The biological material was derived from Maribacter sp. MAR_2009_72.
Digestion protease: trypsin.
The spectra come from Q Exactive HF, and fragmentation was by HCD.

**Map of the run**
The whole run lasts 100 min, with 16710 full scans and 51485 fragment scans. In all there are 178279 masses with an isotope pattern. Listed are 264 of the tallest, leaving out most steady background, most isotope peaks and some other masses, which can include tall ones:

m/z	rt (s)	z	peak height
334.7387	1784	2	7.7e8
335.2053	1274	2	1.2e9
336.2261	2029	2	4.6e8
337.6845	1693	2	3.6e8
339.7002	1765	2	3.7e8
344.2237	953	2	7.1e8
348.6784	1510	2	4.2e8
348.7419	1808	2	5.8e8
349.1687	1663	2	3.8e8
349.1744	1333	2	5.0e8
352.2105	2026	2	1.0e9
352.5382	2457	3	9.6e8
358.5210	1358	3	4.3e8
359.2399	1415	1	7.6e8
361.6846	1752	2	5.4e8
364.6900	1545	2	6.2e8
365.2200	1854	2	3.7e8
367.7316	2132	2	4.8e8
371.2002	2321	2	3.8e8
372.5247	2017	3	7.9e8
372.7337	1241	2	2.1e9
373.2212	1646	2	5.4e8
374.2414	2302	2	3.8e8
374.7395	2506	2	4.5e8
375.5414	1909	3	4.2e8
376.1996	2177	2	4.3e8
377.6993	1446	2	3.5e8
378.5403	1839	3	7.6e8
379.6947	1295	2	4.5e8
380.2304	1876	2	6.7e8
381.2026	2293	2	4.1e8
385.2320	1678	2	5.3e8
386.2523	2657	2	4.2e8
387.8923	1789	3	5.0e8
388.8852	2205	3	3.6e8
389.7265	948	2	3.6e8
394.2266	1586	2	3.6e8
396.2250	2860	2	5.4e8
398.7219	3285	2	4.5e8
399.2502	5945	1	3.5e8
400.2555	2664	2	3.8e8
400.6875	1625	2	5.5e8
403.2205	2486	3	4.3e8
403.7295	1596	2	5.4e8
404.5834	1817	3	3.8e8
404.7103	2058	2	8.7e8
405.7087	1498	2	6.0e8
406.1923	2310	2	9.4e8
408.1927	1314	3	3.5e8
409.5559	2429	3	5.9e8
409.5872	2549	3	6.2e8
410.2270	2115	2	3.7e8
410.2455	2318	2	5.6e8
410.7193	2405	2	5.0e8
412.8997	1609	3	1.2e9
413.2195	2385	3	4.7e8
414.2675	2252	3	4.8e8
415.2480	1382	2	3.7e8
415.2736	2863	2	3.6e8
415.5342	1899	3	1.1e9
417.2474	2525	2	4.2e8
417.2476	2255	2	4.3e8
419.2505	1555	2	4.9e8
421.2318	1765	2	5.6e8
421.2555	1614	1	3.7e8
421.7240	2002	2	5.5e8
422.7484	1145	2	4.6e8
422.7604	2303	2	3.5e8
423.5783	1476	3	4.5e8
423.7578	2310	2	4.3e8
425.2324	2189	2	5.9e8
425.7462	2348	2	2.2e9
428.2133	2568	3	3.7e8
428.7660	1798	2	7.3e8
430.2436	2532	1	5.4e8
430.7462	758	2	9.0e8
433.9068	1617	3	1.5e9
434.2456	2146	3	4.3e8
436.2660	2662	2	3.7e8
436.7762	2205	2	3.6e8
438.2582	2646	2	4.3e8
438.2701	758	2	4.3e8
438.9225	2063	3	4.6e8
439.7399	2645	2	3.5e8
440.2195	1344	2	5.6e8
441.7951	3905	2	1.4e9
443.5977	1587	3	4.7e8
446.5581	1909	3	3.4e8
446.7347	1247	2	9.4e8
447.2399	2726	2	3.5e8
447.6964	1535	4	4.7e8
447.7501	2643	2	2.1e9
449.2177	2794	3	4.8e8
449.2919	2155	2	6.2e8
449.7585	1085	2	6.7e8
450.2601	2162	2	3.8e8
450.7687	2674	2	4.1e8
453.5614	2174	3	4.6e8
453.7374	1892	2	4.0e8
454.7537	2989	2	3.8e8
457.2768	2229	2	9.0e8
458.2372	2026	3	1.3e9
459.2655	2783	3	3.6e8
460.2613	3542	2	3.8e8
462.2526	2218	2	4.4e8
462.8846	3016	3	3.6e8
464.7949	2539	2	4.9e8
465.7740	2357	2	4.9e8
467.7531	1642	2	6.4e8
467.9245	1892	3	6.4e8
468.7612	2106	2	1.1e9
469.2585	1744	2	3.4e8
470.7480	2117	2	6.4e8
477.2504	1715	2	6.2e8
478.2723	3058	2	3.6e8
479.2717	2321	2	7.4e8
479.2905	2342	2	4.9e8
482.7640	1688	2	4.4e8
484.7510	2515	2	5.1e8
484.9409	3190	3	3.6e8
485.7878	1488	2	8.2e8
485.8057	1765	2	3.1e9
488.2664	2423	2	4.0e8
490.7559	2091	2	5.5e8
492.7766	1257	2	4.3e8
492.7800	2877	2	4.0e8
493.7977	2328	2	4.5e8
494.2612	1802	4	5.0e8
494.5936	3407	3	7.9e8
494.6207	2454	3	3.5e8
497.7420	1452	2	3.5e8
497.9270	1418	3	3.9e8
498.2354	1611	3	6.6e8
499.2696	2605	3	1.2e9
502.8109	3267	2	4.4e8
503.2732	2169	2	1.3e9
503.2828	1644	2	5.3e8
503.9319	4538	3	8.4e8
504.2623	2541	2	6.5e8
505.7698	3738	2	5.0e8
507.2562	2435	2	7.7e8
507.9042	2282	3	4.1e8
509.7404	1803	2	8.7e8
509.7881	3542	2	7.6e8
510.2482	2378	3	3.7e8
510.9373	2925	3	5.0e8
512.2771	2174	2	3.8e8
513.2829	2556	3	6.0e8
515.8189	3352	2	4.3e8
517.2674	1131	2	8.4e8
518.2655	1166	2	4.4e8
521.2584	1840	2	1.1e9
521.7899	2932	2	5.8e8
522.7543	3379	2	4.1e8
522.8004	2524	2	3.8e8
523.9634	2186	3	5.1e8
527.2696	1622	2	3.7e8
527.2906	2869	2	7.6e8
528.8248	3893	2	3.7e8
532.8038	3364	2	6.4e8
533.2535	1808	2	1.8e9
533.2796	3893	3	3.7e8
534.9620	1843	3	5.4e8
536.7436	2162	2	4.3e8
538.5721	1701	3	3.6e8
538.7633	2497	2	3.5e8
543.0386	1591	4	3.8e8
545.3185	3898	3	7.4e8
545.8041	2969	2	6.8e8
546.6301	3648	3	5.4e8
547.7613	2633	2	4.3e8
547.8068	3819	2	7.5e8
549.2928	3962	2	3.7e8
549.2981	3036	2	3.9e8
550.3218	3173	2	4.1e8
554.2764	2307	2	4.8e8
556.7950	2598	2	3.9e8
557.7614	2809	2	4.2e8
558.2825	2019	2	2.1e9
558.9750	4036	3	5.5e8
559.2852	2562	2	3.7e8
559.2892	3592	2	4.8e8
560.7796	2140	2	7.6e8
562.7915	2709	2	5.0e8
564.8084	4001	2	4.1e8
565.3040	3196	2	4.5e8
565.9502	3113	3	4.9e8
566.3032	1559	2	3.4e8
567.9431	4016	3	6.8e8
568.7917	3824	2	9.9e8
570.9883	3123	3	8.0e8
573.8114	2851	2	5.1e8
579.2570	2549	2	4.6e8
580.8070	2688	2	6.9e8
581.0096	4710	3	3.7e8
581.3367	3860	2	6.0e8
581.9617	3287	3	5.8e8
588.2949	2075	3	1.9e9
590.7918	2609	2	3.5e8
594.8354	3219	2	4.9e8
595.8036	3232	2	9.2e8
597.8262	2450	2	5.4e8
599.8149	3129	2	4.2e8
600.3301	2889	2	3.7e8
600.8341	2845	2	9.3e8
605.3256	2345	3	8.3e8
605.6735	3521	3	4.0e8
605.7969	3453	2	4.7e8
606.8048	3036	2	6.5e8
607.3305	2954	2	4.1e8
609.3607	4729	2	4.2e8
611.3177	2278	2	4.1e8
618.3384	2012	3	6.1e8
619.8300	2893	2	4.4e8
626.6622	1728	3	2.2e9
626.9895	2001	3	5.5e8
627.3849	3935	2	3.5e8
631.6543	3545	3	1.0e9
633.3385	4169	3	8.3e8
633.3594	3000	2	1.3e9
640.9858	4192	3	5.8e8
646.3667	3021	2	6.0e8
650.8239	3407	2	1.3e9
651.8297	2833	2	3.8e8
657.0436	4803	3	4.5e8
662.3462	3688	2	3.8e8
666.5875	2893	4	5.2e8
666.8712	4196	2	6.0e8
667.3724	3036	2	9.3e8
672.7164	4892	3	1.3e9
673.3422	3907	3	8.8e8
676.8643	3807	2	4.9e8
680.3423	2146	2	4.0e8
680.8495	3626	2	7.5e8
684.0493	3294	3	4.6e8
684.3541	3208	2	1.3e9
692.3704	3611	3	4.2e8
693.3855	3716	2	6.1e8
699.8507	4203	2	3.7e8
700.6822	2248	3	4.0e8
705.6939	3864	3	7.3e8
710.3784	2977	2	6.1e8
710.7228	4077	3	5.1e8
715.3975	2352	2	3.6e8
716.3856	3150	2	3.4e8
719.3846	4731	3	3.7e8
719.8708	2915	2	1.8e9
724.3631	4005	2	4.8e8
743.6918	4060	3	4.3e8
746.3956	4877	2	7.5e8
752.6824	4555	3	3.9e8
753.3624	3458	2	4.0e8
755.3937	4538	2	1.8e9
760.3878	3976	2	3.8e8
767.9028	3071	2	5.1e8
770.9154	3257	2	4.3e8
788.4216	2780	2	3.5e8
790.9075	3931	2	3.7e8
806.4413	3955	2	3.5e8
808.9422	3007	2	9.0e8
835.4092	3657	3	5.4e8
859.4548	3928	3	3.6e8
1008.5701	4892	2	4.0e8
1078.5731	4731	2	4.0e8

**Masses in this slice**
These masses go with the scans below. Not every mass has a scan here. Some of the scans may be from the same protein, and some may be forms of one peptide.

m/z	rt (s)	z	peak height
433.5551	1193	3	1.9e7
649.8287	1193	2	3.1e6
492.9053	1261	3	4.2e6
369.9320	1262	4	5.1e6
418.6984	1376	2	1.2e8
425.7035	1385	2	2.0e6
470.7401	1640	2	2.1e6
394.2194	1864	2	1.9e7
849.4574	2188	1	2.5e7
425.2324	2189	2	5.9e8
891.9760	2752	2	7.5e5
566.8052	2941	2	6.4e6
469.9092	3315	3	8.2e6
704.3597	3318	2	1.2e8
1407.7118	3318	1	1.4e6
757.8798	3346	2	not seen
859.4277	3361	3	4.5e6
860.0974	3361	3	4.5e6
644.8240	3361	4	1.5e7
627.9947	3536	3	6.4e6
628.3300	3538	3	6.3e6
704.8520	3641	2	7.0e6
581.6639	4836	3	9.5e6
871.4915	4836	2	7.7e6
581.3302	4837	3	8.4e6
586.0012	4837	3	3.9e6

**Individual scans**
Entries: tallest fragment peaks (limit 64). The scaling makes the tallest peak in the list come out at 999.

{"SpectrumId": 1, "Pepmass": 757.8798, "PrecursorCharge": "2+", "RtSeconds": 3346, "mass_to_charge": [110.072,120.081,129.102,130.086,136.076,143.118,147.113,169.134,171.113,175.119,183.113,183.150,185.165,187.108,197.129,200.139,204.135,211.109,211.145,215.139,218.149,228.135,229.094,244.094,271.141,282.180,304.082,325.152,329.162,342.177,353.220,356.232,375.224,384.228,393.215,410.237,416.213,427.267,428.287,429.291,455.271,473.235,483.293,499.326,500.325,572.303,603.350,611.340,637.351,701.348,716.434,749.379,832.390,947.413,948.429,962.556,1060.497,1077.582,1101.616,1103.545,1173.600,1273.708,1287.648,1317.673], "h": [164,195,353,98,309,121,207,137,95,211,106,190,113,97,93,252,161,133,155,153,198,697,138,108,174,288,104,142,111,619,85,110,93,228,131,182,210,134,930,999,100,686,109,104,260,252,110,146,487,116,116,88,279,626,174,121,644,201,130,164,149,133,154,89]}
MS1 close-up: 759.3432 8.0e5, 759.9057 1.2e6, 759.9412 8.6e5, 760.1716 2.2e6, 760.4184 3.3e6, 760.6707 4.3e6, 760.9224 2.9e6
Best hit: LNNLIDMEVGPN(deam)GK
Estimated probability: 98%
Other candidates: none
Ion assignments:
b2+: 228.135
y5+: 473.235
y10+: 1060.497
y9+: 947.413
b3+: 342.177
y1-H2O+: 129.102
y8+: 832.390
a2+: 200.139
y6+: 572.303
y4+: 416.213
y1+: 147.113
y2+: 204.135
b3-NH3+: 325.152
b2-NH3+: 211.109
y7+: 701.348
y1-NH3+: 130.086
y2-NH3+: 187.108

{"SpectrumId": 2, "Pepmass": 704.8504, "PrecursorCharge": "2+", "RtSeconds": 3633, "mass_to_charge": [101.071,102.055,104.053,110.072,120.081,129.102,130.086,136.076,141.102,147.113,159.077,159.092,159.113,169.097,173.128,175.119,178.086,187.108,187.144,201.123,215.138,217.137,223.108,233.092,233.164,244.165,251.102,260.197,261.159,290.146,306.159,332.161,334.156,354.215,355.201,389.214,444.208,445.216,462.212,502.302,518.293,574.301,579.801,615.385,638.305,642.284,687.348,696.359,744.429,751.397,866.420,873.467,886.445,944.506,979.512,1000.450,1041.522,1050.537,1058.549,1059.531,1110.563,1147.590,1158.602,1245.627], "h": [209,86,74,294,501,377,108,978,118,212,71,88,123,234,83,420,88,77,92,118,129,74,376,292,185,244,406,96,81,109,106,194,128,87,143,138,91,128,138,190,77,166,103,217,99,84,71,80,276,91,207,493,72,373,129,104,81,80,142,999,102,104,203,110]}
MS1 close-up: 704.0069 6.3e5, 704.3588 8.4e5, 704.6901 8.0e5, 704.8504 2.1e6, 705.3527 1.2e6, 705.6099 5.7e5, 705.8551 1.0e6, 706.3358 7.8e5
Best hit: YSVN(deam)AEELLVDR
Estimated probability: 99%
Other candidates: none
Ion assignments:
y9+: 1059.531
imm Y: 136.076
y7+: 873.467
y1+: 175.119
b2+: 251.102
a2+: 223.108
y8+: 944.506
b2-H2O+: 233.092
y6+: 744.429
internal SV-H2O: 169.097
y5+: 615.385
y10+: 1158.602
b3-H2O+: 332.161
y4+: 502.302
y3+: 389.214
internal SV-CO: 159.113
y11+: 1245.627
y2+: 290.146
y10++: 579.801
imm E: 102.055
y9-H2O+: 1041.522
internal SV: 187.108

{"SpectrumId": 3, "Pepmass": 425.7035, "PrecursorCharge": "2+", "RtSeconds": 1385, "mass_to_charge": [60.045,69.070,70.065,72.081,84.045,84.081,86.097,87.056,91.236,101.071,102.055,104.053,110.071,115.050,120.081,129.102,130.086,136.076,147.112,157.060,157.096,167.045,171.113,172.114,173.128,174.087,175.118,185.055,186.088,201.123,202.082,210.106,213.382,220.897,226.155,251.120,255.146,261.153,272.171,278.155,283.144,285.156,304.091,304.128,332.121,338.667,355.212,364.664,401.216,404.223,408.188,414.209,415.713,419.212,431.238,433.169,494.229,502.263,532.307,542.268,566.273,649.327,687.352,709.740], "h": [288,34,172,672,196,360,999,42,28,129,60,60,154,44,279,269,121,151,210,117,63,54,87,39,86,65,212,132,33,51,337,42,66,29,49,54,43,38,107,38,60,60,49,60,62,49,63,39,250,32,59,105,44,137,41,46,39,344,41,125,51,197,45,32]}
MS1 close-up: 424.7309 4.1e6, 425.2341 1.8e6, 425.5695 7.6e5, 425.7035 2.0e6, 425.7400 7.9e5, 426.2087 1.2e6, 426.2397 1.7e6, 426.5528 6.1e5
Best hit: none found

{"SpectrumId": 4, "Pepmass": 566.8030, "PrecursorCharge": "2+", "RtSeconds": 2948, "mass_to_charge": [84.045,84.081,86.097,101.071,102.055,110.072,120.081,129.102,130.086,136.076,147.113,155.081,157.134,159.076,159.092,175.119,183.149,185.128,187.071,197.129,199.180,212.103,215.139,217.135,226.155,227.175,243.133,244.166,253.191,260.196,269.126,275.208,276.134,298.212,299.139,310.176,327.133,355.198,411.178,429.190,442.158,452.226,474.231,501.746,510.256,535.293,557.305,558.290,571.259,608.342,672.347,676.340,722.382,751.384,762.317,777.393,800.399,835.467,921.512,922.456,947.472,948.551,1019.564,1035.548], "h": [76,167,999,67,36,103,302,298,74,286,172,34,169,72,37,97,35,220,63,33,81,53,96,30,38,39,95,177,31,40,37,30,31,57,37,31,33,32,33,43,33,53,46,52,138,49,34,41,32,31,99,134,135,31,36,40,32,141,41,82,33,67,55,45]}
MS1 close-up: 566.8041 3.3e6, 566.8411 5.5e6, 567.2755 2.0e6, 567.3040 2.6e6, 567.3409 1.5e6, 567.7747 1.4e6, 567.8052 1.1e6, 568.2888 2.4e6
Best hit: PNDDFGVLKK
Estimated probability: 75%
Other candidates: anything else, 25%
Ion assignments:
imm L/I: 86.097
imm F: 120.081
y1-H2O+: 129.102
y1+: 147.113
imm K-NH3: 84.081
y1-NH3+: 130.086
b2+: 212.103
y9+: 1035.548
p-NH3++: 558.290
y8+: 921.512
a3+: 299.139
b3+: 327.133
b4+: 442.158
y2+: 275.208

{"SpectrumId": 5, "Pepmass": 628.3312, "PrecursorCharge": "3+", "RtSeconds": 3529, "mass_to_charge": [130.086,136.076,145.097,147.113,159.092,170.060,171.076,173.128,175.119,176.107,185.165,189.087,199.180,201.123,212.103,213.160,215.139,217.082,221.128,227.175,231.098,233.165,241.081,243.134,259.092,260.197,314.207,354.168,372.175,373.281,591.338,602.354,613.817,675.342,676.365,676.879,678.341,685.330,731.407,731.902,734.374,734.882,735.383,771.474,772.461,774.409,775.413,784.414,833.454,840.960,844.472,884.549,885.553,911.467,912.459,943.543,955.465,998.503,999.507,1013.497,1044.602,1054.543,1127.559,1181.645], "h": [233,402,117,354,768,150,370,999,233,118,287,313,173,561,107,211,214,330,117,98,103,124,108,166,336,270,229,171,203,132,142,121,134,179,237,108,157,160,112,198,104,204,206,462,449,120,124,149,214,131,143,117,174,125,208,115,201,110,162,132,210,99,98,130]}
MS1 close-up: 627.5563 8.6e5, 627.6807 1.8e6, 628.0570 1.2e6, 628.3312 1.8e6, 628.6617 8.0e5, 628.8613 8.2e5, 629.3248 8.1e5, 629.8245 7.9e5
Best hit: TDWQGLHTVDENILIK at M+1
Estimated probability: 99%
Other candidates: none
Ion assignments:
imm W: 159.092
y1+: 147.113
b2+: 217.082
a2+: 189.087
y2+: 260.197
y1-NH3+: 130.086
y14++: 833.454
y9+: 1044.602
y13-NH3++: 731.902
y7+: 844.472
y10++: 591.338
y3+: 373.281
y10+: 1181.645
y8+: 943.543
y13-H2O++: 731.407

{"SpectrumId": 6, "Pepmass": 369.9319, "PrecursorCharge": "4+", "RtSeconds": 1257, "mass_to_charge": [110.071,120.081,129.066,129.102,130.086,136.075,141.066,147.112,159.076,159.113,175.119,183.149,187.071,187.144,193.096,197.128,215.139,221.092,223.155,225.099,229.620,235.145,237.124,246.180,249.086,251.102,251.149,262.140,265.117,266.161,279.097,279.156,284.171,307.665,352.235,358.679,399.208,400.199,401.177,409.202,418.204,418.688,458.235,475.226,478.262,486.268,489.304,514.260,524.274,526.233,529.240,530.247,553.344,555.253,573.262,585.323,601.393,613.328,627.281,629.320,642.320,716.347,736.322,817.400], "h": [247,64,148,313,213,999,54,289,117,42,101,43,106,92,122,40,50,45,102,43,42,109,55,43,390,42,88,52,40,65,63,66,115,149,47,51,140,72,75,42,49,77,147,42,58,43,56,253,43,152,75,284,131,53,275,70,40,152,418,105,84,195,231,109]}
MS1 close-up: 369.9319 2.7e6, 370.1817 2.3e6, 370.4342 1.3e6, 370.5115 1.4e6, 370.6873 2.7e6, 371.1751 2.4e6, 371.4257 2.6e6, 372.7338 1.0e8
Best hit: GADRELVYDSSHK
Estimated probability: 99%
Other candidates: none
Ion assignments:
imm Y: 136.075
y1-H2O+: 129.102
y1+: 147.112
y5+: 573.262
internal DREL: 514.260
imm H: 110.071
y6+: 736.322
y1-NH3+: 130.086
b2+: 129.066
y4+: 458.235
y2+: 284.171
b6+: 642.320
b5+: 529.240
internal DRE: 401.177
b4+: 400.199
y2-H2O+: 266.161
y5-H2O+: 555.253
y7++: 418.204
y7-H2O++: 409.202
y4++: 229.620
b5++: 265.117

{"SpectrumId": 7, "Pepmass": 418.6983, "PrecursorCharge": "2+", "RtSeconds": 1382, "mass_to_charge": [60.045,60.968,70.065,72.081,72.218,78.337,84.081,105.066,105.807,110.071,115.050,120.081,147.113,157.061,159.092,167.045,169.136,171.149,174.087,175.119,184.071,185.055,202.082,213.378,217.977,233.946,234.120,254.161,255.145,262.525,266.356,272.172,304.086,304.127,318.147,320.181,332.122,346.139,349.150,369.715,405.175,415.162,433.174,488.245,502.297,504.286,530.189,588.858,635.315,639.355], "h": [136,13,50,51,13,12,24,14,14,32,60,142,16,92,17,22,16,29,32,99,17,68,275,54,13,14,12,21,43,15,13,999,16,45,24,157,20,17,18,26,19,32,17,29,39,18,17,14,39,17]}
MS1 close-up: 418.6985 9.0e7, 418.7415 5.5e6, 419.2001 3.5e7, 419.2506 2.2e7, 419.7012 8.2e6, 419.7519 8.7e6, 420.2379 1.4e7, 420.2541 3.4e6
Best hit: SNFTDPR
Estimated probability: 30%
Other candidates: anything else, 70%
Ion assignments:
y2+: 272.172
b2+: 202.082
imm F: 120.081
a1+: 60.045
y1+: 175.119
b2-NH3+: 185.055
imm P: 70.065
y2-NH3+: 255.145
y5+: 635.315
a2+: 174.087
y4+: 488.245
y2-H2O+: 254.161
b3-NH3+: 332.122
b3+: 349.150
b2-H2O+: 184.071
b4-NH3+: 433.174

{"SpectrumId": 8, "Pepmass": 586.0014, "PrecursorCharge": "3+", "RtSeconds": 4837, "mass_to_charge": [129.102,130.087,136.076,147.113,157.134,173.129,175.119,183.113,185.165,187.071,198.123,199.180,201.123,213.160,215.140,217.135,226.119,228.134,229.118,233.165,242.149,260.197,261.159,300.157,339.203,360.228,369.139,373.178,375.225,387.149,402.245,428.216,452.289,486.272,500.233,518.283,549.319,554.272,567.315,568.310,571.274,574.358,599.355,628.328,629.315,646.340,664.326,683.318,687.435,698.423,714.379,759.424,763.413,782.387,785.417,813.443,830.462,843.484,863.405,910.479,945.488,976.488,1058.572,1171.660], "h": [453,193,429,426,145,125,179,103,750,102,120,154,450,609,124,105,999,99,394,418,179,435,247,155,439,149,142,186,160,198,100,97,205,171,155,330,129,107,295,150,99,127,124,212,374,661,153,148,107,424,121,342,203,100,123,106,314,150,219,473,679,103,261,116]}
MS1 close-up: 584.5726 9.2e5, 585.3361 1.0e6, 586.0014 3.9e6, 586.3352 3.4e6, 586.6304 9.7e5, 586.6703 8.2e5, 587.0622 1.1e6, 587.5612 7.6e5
Best hit: LVFPQILDAIQE(me)DIK
Estimated probability: 90%
Other candidates: none
Ion assignments:
internal PQ: 226.119
a2+: 185.165
y8+: 945.488
y5+: 646.340
b2+: 213.160
y1-H2O+: 129.102
internal LD-CO: 201.123
internal PQI: 339.203
y2+: 260.197
y1+: 147.113
b6+: 698.423
internal LD: 229.118
y5-NH3+: 629.315
y6+: 759.424
y4+: 518.283
y7+: 830.462
internal PQILD: 567.315
y9+: 1058.572
y5-H2O+: 628.328
internal PQIL: 452.289
y13-H2O++: 763.413
internal QE(me)D: 387.149
y1-NH3+: 130.087
internal QI: 242.149
internal FPQI: 486.272
y3+: 375.225
internal IQE(me)D: 500.233
internal LDA: 300.157
b5-NH3+: 568.310
b3+: 360.228
internal QE(me)D-H2O: 369.139
internal PQ-CO: 198.123
y10+: 1171.660
y7-NH3+: 813.443
internal DA: 187.071
internal DAIQ: 428.216

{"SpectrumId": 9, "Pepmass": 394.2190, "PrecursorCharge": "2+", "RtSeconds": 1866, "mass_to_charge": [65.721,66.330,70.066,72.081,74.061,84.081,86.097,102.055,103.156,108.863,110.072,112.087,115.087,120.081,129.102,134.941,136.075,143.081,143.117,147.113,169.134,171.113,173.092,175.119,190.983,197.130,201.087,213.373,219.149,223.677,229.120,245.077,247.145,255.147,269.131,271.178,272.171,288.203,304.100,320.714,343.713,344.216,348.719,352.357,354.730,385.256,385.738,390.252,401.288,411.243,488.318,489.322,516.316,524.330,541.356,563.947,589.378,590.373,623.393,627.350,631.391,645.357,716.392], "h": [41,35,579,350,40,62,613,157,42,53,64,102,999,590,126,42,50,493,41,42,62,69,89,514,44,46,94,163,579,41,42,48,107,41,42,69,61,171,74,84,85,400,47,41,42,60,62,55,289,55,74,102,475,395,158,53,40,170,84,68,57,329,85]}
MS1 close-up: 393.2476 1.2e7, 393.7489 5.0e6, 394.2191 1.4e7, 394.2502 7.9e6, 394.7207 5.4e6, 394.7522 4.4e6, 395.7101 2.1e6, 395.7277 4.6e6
Best hit: AAEDLIR
Estimated probability: 99%
Other candidates: none
Ion assignments:
a2+: 115.087
imm L/I: 86.097
y1+: 175.119
b2+: 143.081
y4+: 516.316
y5+: 645.357
y3+: 401.288
y2+: 288.203
imm E: 102.055
imm R-NH3: 112.087
internal AE: 201.087
internal AE-CO: 173.092
y6+: 716.392
y2-NH3+: 271.178
y5-H2O+: 627.350
internal ED: 245.077
internal DL: 229.120

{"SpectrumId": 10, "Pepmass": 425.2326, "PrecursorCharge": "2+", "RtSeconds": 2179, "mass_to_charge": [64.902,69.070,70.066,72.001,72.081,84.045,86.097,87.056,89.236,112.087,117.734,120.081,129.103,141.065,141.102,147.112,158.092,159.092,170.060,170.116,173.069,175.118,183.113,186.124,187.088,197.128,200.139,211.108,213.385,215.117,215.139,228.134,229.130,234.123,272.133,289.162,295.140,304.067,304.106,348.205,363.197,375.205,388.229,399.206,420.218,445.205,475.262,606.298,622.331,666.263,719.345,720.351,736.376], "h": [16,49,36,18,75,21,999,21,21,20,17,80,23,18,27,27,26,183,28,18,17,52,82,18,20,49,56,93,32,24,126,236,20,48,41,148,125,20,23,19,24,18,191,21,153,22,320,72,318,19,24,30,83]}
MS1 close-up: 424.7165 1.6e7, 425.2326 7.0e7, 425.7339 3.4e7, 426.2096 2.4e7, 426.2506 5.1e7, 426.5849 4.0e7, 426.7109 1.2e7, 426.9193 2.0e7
Best hit: INFSVGGR
Estimated probability: 99%
Other candidates: none
Ion assignments:
imm L/I: 86.097
y5+: 475.262
y6+: 622.331
b2+: 228.134
y4+: 388.229
y3+: 289.162
b2-NH3+: 211.108
y7+: 736.376
imm F: 120.081
imm V: 72.081
a2+: 200.139
y1+: 175.118
y3-NH3+: 272.133
y1-NH3+: 158.092
y2-NH3+: 215.117
y7-NH3+: 719.345
b4-NH3+: 445.205
imm N: 87.056
imm R-NH3: 112.087
y5-H2O++: 229.130
b3+: 375.205

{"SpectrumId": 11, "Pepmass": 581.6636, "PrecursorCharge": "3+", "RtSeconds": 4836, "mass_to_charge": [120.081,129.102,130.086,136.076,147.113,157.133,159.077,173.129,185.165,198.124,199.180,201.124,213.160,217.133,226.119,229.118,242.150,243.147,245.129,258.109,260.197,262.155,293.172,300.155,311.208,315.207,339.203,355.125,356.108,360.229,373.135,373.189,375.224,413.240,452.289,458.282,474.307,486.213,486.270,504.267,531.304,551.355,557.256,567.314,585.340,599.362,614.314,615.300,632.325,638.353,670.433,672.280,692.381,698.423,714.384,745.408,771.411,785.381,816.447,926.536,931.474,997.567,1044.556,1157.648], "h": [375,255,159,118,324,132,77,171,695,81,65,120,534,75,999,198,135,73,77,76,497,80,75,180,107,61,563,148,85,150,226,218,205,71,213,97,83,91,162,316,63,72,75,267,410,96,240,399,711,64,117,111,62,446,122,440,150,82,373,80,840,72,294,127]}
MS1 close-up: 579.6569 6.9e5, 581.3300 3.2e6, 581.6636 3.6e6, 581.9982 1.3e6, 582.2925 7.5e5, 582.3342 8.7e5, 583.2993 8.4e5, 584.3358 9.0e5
Best hit: LVFPQILDAIQEDIK at M+1
Estimated probability: 99%
Other candidates: none
Ion assignments:
internal PQ: 226.119
y8+: 931.474
y5+: 632.325
a2+: 185.165
internal PQI: 339.203
b2+: 213.160
y2+: 260.197
b6+: 698.423
y6+: 745.408
b5+: 585.340
y5-NH3+: 615.300
imm F: 120.081
y7+: 816.447
y1+: 147.113
y4+: 504.267
y9+: 1044.556
internal PQILD: 567.314
y1-H2O+: 129.102
y5-H2O+: 614.314
internal QED: 373.135
internal FPQ: 373.189
internal PQIL: 452.289
y3+: 375.224
internal LD: 229.118
internal LDA: 300.155
internal FPQI: 486.270
y1-NH3+: 130.086
b3+: 360.229
internal QED-H2O: 355.125
internal QI: 242.150
y10+: 1157.648
internal LD-CO: 201.124
a6+: 670.433
internal PQ-CO: 198.124
b8+: 926.536
internal FP: 245.129
internal QE: 258.109
internal FP-CO: 217.133
b9+: 997.567
internal ILDA: 413.240
internal PQILDA: 638.353

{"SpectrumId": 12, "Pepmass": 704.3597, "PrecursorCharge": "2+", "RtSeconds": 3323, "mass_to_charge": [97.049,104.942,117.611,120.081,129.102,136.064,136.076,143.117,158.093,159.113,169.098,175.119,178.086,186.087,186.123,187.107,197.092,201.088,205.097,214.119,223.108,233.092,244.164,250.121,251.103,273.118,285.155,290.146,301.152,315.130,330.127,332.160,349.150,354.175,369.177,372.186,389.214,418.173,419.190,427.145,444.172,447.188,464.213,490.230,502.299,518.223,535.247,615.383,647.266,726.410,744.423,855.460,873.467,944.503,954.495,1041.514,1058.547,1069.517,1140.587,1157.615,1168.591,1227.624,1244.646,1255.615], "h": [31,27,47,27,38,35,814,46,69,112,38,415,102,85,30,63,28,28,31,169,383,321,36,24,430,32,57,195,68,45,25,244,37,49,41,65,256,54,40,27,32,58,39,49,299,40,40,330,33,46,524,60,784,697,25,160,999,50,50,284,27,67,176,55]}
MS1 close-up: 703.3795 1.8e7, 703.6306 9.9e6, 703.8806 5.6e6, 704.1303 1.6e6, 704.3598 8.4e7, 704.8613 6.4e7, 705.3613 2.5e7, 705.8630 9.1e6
Compared with scan 2, the neutral mass is about 0.98 Da lighter. Shared peaks include scan 2's y1+, y2+, y3+, y4+, y5+, y6+, y7+ and y8+. Moved by the same mass: that scan's y9+ to 1058.547, y10+ to 1157.615, y11+ to 1244.646.
Best hit: YSVNAEELLVDR
Estimated probability: 99%
Other candidates: none
Ion assignments:
y9+: 1058.547
imm Y: 136.076
y7+: 873.467
y8+: 944.503
y6+: 744.423
b2+: 251.103
y1+: 175.119
a2+: 223.108
y5+: 615.383
b2-H2O+: 233.092
y4+: 502.299
y10+: 1157.615
y3+: 389.214
b3-H2O+: 332.160
y2+: 290.146
y11+: 1244.646
internal VN: 214.119
y9-NH3+: 1041.514
internal SV-CO: 159.113
internal NA: 186.087
y1-NH3+: 158.093
internal SVN: 301.152
y11-NH3+: 1227.624
y3-NH3+: 372.186
internal SV: 187.107
y7-H2O+: 855.460
b4-NH3+: 447.188
internal VNA: 285.155
y10-NH3+: 1140.587
y6-H2O+: 726.410
internal NAE: 315.130
b5+: 535.247
b5-NH3+: 518.223
b4+: 464.213
internal SV-H2O: 169.098
b6-NH3+: 647.266
internal NAEE: 444.172
y2-NH3+: 273.118
internal VN-CO: 186.123
internal AE: 201.088
internal AEE: 330.127

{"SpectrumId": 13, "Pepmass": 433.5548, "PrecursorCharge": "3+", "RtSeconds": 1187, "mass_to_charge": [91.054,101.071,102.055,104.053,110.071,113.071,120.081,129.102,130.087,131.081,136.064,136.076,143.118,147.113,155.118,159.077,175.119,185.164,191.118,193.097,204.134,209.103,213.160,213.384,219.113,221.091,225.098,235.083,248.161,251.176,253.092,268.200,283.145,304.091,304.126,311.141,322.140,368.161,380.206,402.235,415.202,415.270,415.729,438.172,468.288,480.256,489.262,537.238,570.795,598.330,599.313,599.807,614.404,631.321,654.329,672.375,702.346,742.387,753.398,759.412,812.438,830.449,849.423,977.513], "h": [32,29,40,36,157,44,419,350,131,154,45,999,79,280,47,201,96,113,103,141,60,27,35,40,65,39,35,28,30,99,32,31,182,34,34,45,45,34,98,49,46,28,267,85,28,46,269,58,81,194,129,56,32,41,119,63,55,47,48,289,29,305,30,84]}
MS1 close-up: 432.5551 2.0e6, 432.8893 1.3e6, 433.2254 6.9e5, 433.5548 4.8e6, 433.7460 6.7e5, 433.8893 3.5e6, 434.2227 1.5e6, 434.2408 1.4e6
Best hit: TGYFASNRPTGK
Estimated probability: 99%
Other candidates: none
Ion assignments:
imm Y: 136.076
imm F: 120.081
y1-H2O+: 129.102
y8+: 830.449
y7+: 759.412
y1+: 147.113
y9++: 489.262
y8++: 415.729
b2+: 159.077
internal YF-CO: 283.145
a2+: 131.081
internal GY-CO: 193.097
y1-NH3+: 130.087
internal FA-CO: 191.118
y7++: 380.206
y9+: 977.513
y10++: 570.795
internal FA: 219.113
y6+: 672.375
y2+: 204.134
y4+: 402.235
y7-NH3+: 742.387
y9-H2O++: 480.256
internal YF: 311.141
b3+: 322.140
internal GY: 221.091
b3-H2O+: 304.126
internal GYF: 368.161
y8-H2O+: 812.438

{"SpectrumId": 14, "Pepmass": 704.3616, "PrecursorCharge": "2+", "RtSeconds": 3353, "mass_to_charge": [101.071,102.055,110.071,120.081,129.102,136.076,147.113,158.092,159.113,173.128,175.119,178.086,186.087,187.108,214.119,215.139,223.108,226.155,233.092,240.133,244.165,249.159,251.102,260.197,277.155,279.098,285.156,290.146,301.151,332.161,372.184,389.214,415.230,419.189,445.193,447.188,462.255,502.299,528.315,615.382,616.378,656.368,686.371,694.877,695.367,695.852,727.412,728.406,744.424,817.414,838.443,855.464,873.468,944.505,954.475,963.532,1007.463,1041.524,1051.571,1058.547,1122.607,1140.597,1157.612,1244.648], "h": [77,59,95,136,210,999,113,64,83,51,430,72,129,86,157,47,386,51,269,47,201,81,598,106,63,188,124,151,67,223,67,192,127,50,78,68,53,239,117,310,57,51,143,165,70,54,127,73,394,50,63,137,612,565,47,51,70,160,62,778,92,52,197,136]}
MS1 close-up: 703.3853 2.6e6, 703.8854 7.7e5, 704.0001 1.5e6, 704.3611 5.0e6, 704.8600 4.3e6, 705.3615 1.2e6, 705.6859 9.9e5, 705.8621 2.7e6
The same precursor as scan 12. Shared peaks include that scan's y4+, y5+, y6+, y7+, y8+, y9+, y10+ and y11+.
Best hit: YSVNAEELLVDR
Estimated probability: 99%
Other candidates: none
Ion assignments:
imm Y: 136.076
y9+: 1058.547
y7+: 873.468
b2+: 251.102
y8+: 944.505
y1+: 175.119
y6+: 744.424
a2+: 223.108
y5+: 615.382
b2-H2O+: 233.092
y4+: 502.299
b3-H2O+: 332.161
y10+: 1157.612
y3+: 389.214
y9-NH3+: 1041.524
internal VN: 214.119
y2+: 290.146
y7-H2O+: 855.464
y11+: 1244.648
internal NA: 186.087
internal VNA: 285.156
internal SV: 187.108
internal SV-CO: 159.113
b4-NH3+: 447.188
internal SVN: 301.151
y3-NH3+: 372.184
y1-NH3+: 158.092
imm E: 102.055
p-NH3++: 695.852
y10-NH3+: 1140.597

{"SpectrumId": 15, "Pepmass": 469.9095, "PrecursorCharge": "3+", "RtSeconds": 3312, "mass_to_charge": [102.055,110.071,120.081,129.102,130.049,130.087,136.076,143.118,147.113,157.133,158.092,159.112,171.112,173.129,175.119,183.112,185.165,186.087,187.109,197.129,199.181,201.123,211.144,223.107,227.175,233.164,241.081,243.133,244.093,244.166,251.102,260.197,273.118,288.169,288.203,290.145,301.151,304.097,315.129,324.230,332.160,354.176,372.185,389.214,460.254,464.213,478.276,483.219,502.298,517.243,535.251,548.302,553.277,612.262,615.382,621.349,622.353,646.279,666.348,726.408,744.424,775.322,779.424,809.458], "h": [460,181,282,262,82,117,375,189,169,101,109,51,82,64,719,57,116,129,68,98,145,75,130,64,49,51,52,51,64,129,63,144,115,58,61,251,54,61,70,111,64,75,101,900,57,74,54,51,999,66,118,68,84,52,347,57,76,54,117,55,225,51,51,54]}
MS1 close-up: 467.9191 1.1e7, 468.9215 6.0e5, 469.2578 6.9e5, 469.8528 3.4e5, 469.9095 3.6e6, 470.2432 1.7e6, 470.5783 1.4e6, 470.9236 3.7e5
The same neutral mass as scan 12, at another charge and at about the same time. The peaks in common include that scan's b4+, b5+, y1+, y2+, y3+, y4+, y5+ and y6+.
Best hit: YSVNAEELLVDR
Estimated probability: 99%
Other candidates: none
Ion assignments:
y4+: 502.298
y3+: 389.214
y1+: 175.119
imm E: 102.055
imm Y: 136.076
y5+: 615.382
y2+: 290.145
y6+: 744.424
internal LL-CO: 199.181
internal NA: 186.087
b5+: 535.251
y2-NH3+: 273.118
y1-NH3+: 158.092
y3-NH3+: 372.185
b4+: 464.213
internal NAE: 315.129
internal SV: 187.109
b5-H2O+: 517.243
b3-H2O+: 332.160
a2+: 223.107
b2+: 251.102
y6-H2O+: 726.408
internal SVN: 301.151
b6-H2O+: 646.279
internal SV-CO: 159.112
internal EL: 243.133
b7-H2O+: 775.322
internal LL: 227.175

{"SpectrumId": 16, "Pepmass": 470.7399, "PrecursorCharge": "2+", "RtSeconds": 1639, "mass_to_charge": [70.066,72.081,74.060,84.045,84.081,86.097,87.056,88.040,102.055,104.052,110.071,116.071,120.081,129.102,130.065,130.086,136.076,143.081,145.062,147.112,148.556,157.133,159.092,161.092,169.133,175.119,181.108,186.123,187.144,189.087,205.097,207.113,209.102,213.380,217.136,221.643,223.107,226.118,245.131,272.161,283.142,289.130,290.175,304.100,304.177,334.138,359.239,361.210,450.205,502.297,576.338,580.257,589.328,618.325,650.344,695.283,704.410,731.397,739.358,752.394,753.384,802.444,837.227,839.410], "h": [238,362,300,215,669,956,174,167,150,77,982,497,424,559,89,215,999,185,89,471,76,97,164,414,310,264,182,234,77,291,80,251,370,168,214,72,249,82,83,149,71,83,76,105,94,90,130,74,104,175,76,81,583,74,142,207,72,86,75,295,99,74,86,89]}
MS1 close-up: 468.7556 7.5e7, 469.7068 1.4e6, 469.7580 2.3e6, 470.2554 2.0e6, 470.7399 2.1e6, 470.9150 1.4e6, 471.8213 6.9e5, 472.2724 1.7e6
Best hit: TSYSE(me)AIR
Estimated probability: 90%
Other candidates: none
Ion assignments:
imm Y: 136.076
imm L/I: 86.097
y5+: 589.328
a2+: 161.092
a1+: 74.060
y6+: 752.394
b2+: 189.087
y1+: 175.119
y4+: 502.297
y3+: 359.239
b3-H2O+: 334.138

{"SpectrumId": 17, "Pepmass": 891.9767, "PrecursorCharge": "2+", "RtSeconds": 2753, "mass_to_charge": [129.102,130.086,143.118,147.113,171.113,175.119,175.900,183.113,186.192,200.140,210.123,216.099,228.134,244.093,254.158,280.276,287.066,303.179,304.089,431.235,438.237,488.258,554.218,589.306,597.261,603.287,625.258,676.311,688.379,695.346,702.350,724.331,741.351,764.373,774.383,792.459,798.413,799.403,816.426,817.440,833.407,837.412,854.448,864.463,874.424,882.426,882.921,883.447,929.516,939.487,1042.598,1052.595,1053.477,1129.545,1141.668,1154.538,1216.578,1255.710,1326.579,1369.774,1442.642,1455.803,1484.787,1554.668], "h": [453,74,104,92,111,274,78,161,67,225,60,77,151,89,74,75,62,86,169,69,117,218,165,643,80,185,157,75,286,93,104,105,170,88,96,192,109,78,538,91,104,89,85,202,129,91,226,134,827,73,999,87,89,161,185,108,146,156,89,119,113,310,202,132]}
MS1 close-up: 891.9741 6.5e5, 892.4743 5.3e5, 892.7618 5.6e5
Best hit: AVQDNNVILQVGTQQR
Estimated probability: 99%
Other candidates: none
Ion assignments:
y9+: 1042.598
y8+: 929.516
y5+: 589.306
y7+: 816.426
y6+: 688.379
y1+: 175.119
internal VQ-CO: 200.140
y13+: 1484.787
y10+: 1141.668
b7+: 741.351
b6-NH3+: 625.258
y11+: 1255.710
internal VQ: 228.134
p-NH3++: 883.447
y12+: 1369.774
b2+: 171.113
y7-H2O+: 798.413
b7-NH3+: 724.331
a2+: 143.118
b8-NH3+: 837.412
internal QD: 244.093
y2+: 303.179
b8+: 854.448
y7-NH3+: 799.403
internal QD-CO: 216.099
y3+: 431.235

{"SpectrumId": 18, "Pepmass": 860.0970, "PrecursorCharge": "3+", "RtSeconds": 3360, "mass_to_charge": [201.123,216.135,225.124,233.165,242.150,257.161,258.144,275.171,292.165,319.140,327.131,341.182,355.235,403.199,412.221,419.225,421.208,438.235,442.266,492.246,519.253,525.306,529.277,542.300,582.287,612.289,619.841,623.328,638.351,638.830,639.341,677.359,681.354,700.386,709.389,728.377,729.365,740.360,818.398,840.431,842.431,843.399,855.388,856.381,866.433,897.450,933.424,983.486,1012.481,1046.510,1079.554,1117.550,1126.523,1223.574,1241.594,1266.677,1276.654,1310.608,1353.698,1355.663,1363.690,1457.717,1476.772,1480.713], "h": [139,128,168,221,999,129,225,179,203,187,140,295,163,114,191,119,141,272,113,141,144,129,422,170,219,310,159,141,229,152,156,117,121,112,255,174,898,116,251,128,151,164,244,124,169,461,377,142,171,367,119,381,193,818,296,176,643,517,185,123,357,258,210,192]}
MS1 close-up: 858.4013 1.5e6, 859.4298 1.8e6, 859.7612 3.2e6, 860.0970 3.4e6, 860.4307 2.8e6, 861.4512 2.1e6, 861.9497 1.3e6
Best hit: KYEATFDKLGISPNDGMASLYQK at M+2
Estimated probability: 99%
Other candidates: none
Ion assignments:
y11+: 1223.574
y12+: 1310.608
y8+: 897.450
y11++: 612.289
y3+: 438.235
y6+: 709.389
b7+: 855.388
y5+: 638.351
y2-NH3+: 258.144
b2+: 292.165
y10+: 1126.523
y14+: 1480.713
internal ISPN: 412.221
b12+: 1353.698
y2+: 275.171
b11+: 1266.677
y9+: 1012.481
b8+: 983.486
b3+: 421.208
b4+: 492.246
internal PND: 327.131
y2-H2O+: 257.161
y7+: 840.431
b12++: 677.359
b6+: 740.360
b3-H2O+: 403.199

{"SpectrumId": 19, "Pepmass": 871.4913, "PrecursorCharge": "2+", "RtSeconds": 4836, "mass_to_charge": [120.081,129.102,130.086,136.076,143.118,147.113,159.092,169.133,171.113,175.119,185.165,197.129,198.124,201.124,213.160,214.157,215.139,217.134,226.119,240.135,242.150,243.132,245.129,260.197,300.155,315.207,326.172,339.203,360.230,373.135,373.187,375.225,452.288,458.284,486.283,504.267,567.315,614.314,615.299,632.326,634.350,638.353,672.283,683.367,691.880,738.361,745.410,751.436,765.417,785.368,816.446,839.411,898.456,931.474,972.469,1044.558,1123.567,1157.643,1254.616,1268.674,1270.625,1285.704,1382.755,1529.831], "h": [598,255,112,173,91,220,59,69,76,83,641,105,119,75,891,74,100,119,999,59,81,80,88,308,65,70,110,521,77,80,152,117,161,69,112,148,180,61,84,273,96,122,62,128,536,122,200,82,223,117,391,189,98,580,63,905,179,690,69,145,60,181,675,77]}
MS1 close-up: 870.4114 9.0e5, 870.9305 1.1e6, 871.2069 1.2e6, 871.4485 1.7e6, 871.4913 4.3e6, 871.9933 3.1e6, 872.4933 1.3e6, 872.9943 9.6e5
Against scan 8, the neutral mass is about 14.01 Da lighter. Recurring here: that scan's b2+, b3+, y1+, y2+ and y3+. Shifted by that mass: that scan's y4+ to 504.267, y5+ to 632.326, y6+ to 745.410, y7+ to 816.446, y8+ to 931.474.
Best hit: LVFPQILDAIQEDIK
Estimated probability: 99%
Other candidates: none
Ion assignments:
internal PQ: 226.119
y9+: 1044.558
b2+: 213.160
y10+: 1157.643
y12+: 1382.755
a2+: 185.165
imm F: 120.081
y8+: 931.474
y12++: 691.880
internal PQI: 339.203
y7+: 816.446
y2+: 260.197
y5+: 632.326
y1-H2O+: 129.102
y13++: 765.417
y1+: 147.113
y6+: 745.410
y11+: 1285.704
internal PQILD: 567.315
internal PQIL: 452.288
internal FPQ: 373.187
y4+: 504.267
y11-NH3+: 1268.674
y12-NH3++: 683.367
internal PQILDA: 638.353
internal FP-CO: 217.134
internal PQ-CO: 198.124
y3+: 375.225
y1-NH3+: 130.086
y11-H2O++: 634.350
internal FP: 245.129
y5-NH3+: 615.299
internal QI: 242.150
internal QED: 373.135
y13+: 1529.831
b3+: 360.230
internal QI-CO: 214.157
internal LDA: 300.155
y5-H2O+: 614.314

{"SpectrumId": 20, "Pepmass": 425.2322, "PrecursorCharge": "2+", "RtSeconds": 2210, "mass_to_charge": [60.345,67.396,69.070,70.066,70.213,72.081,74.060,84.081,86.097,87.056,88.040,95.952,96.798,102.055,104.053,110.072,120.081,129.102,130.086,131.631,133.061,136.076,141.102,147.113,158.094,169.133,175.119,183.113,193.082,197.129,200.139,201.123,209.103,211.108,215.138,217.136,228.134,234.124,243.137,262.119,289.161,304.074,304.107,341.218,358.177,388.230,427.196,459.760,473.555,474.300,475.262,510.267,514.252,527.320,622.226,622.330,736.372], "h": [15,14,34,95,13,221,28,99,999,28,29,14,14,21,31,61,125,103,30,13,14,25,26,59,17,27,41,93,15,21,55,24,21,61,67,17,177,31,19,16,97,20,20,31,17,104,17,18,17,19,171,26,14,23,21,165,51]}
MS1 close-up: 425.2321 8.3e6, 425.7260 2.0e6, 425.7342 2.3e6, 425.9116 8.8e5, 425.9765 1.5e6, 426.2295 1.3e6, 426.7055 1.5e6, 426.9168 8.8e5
The same precursor as scan 10. Shared peaks include that scan's b2+, y1+, y3+, y4+, y5+, y6+ and y7+.
Best hit: INFSVGGR
Estimated probability: 99%
Other candidates: none
Ion assignments:
imm L/I: 86.097
imm V: 72.081
b2+: 228.134
y5+: 475.262
y6+: 622.330
imm F: 120.081
y4+: 388.230
y3+: 289.161
b2-NH3+: 211.108
a2+: 200.139
y7+: 736.372
y1+: 175.119
internal NF-CO: 234.124
imm N: 87.056
b3-NH3+: 358.177
y1-NH3+: 158.094
internal NF: 262.119

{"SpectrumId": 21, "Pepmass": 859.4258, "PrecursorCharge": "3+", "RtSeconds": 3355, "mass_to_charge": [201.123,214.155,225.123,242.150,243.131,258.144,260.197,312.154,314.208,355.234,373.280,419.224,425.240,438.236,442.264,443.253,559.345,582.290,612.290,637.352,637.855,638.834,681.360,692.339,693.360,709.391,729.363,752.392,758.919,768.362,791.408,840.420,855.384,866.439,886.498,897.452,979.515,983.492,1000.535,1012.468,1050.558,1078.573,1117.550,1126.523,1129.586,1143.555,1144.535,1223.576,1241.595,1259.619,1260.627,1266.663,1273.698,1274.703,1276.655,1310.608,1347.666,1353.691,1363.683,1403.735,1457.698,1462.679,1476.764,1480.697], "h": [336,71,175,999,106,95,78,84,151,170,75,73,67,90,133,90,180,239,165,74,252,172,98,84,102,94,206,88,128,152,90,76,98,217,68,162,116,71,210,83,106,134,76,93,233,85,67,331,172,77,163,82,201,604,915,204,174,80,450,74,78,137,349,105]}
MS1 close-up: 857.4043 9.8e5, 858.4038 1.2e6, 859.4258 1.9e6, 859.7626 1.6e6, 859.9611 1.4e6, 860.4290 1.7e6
Best hit: KYEATFDKLGISPNDGMASLYQK
Estimated probability: 99%
Other candidates: none
Ion assignments:
y11+: 1223.576
y12+: 1310.608
y11++: 612.290
y8+: 897.452
y14-H2O+: 1462.679
b9-H2O+: 1078.573
y14+: 1480.697
b7+: 855.384
y2-NH3+: 258.144
y6+: 709.391
y10+: 1126.523
y3+: 438.236
y9+: 1012.468
b11+: 1266.663
b12+: 1353.691
y7+: 840.420
b8+: 983.492
Further peaks fit a co-eluting peptide: LQISPEAINAVYTNGK [z=2] - b2+ 242.150, b3+ 355.234, y4+ 419.224, b4+ 442.264, y5+ 582.290, y6+ 681.360, y7+ 752.392, y8+ 866.439, y10+ 1050.558, y12+ 1276.655, y13+ 1363.683, y14+ 1476.764

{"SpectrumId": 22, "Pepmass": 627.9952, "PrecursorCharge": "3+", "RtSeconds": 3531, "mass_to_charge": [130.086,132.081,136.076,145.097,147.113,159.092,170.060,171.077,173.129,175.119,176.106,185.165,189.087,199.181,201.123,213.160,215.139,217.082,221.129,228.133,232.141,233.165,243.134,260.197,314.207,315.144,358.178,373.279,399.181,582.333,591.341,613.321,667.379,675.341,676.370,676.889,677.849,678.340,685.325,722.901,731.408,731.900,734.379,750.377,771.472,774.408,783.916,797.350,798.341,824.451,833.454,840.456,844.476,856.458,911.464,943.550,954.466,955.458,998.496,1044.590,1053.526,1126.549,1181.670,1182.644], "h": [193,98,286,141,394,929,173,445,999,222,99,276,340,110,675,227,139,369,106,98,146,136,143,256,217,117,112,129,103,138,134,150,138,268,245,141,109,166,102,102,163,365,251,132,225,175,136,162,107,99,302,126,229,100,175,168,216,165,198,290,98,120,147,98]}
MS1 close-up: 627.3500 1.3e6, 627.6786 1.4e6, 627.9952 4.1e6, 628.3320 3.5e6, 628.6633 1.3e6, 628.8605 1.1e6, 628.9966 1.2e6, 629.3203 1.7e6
Best hit: TDWQGLHTVDENILIK
Estimated probability: 99%
Other candidates: none
Ion assignments:
imm W: 159.092
y1+: 147.113
b2+: 217.082
y13-NH3++: 731.900
a2+: 189.087
y14++: 833.454
y9+: 1044.590
y2+: 260.197
y12++: 676.370
y7+: 844.476
y1-NH3+: 130.086
y8+: 943.550
y13-H2O++: 731.408
y10+: 1181.670
y10-H2O++: 582.333
y12-H2O++: 667.379
y10++: 591.341
y3+: 373.279
y14-H2O++: 824.451

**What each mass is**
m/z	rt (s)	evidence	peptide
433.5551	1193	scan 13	TGYFASNRPTGK
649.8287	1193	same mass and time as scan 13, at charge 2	TGYFASNRPTGK
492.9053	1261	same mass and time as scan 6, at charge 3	GADRELVYDSSHK
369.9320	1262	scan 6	GADRELVYDSSHK
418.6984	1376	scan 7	SNFTDPR (only a guess)
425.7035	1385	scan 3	unknown
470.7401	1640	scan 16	TSYSE(me)AIR
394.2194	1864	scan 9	AAEDLIR
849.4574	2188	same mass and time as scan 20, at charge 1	INFSVGGR
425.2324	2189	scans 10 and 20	INFSVGGR
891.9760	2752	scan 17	AVQDNNVILQVGTQQR
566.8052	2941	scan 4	PNDDFGVLKK (uncertain)
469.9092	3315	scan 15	YSVNAEELLVDR
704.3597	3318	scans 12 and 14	YSVNAEELLVDR
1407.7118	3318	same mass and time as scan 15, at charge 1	YSVNAEELLVDR
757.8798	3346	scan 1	LNNLIDMEVGPN(deam)GK
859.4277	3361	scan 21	KYEATFDKLGISPNDGMASLYQK
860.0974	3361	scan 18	KYEATFDKLGISPNDGMASLYQK at M+2
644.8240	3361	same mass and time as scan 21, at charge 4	KYEATFDKLGISPNDGMASLYQK
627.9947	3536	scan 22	TDWQGLHTVDENILIK
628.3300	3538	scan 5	TDWQGLHTVDENILIK at M+1
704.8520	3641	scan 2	YSVN(deam)AEELLVDR
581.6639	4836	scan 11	LVFPQILDAIQEDIK at M+1
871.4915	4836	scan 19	LVFPQILDAIQEDIK
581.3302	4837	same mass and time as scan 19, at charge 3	LVFPQILDAIQEDIK
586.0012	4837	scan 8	LVFPQILDAIQE(me)DIK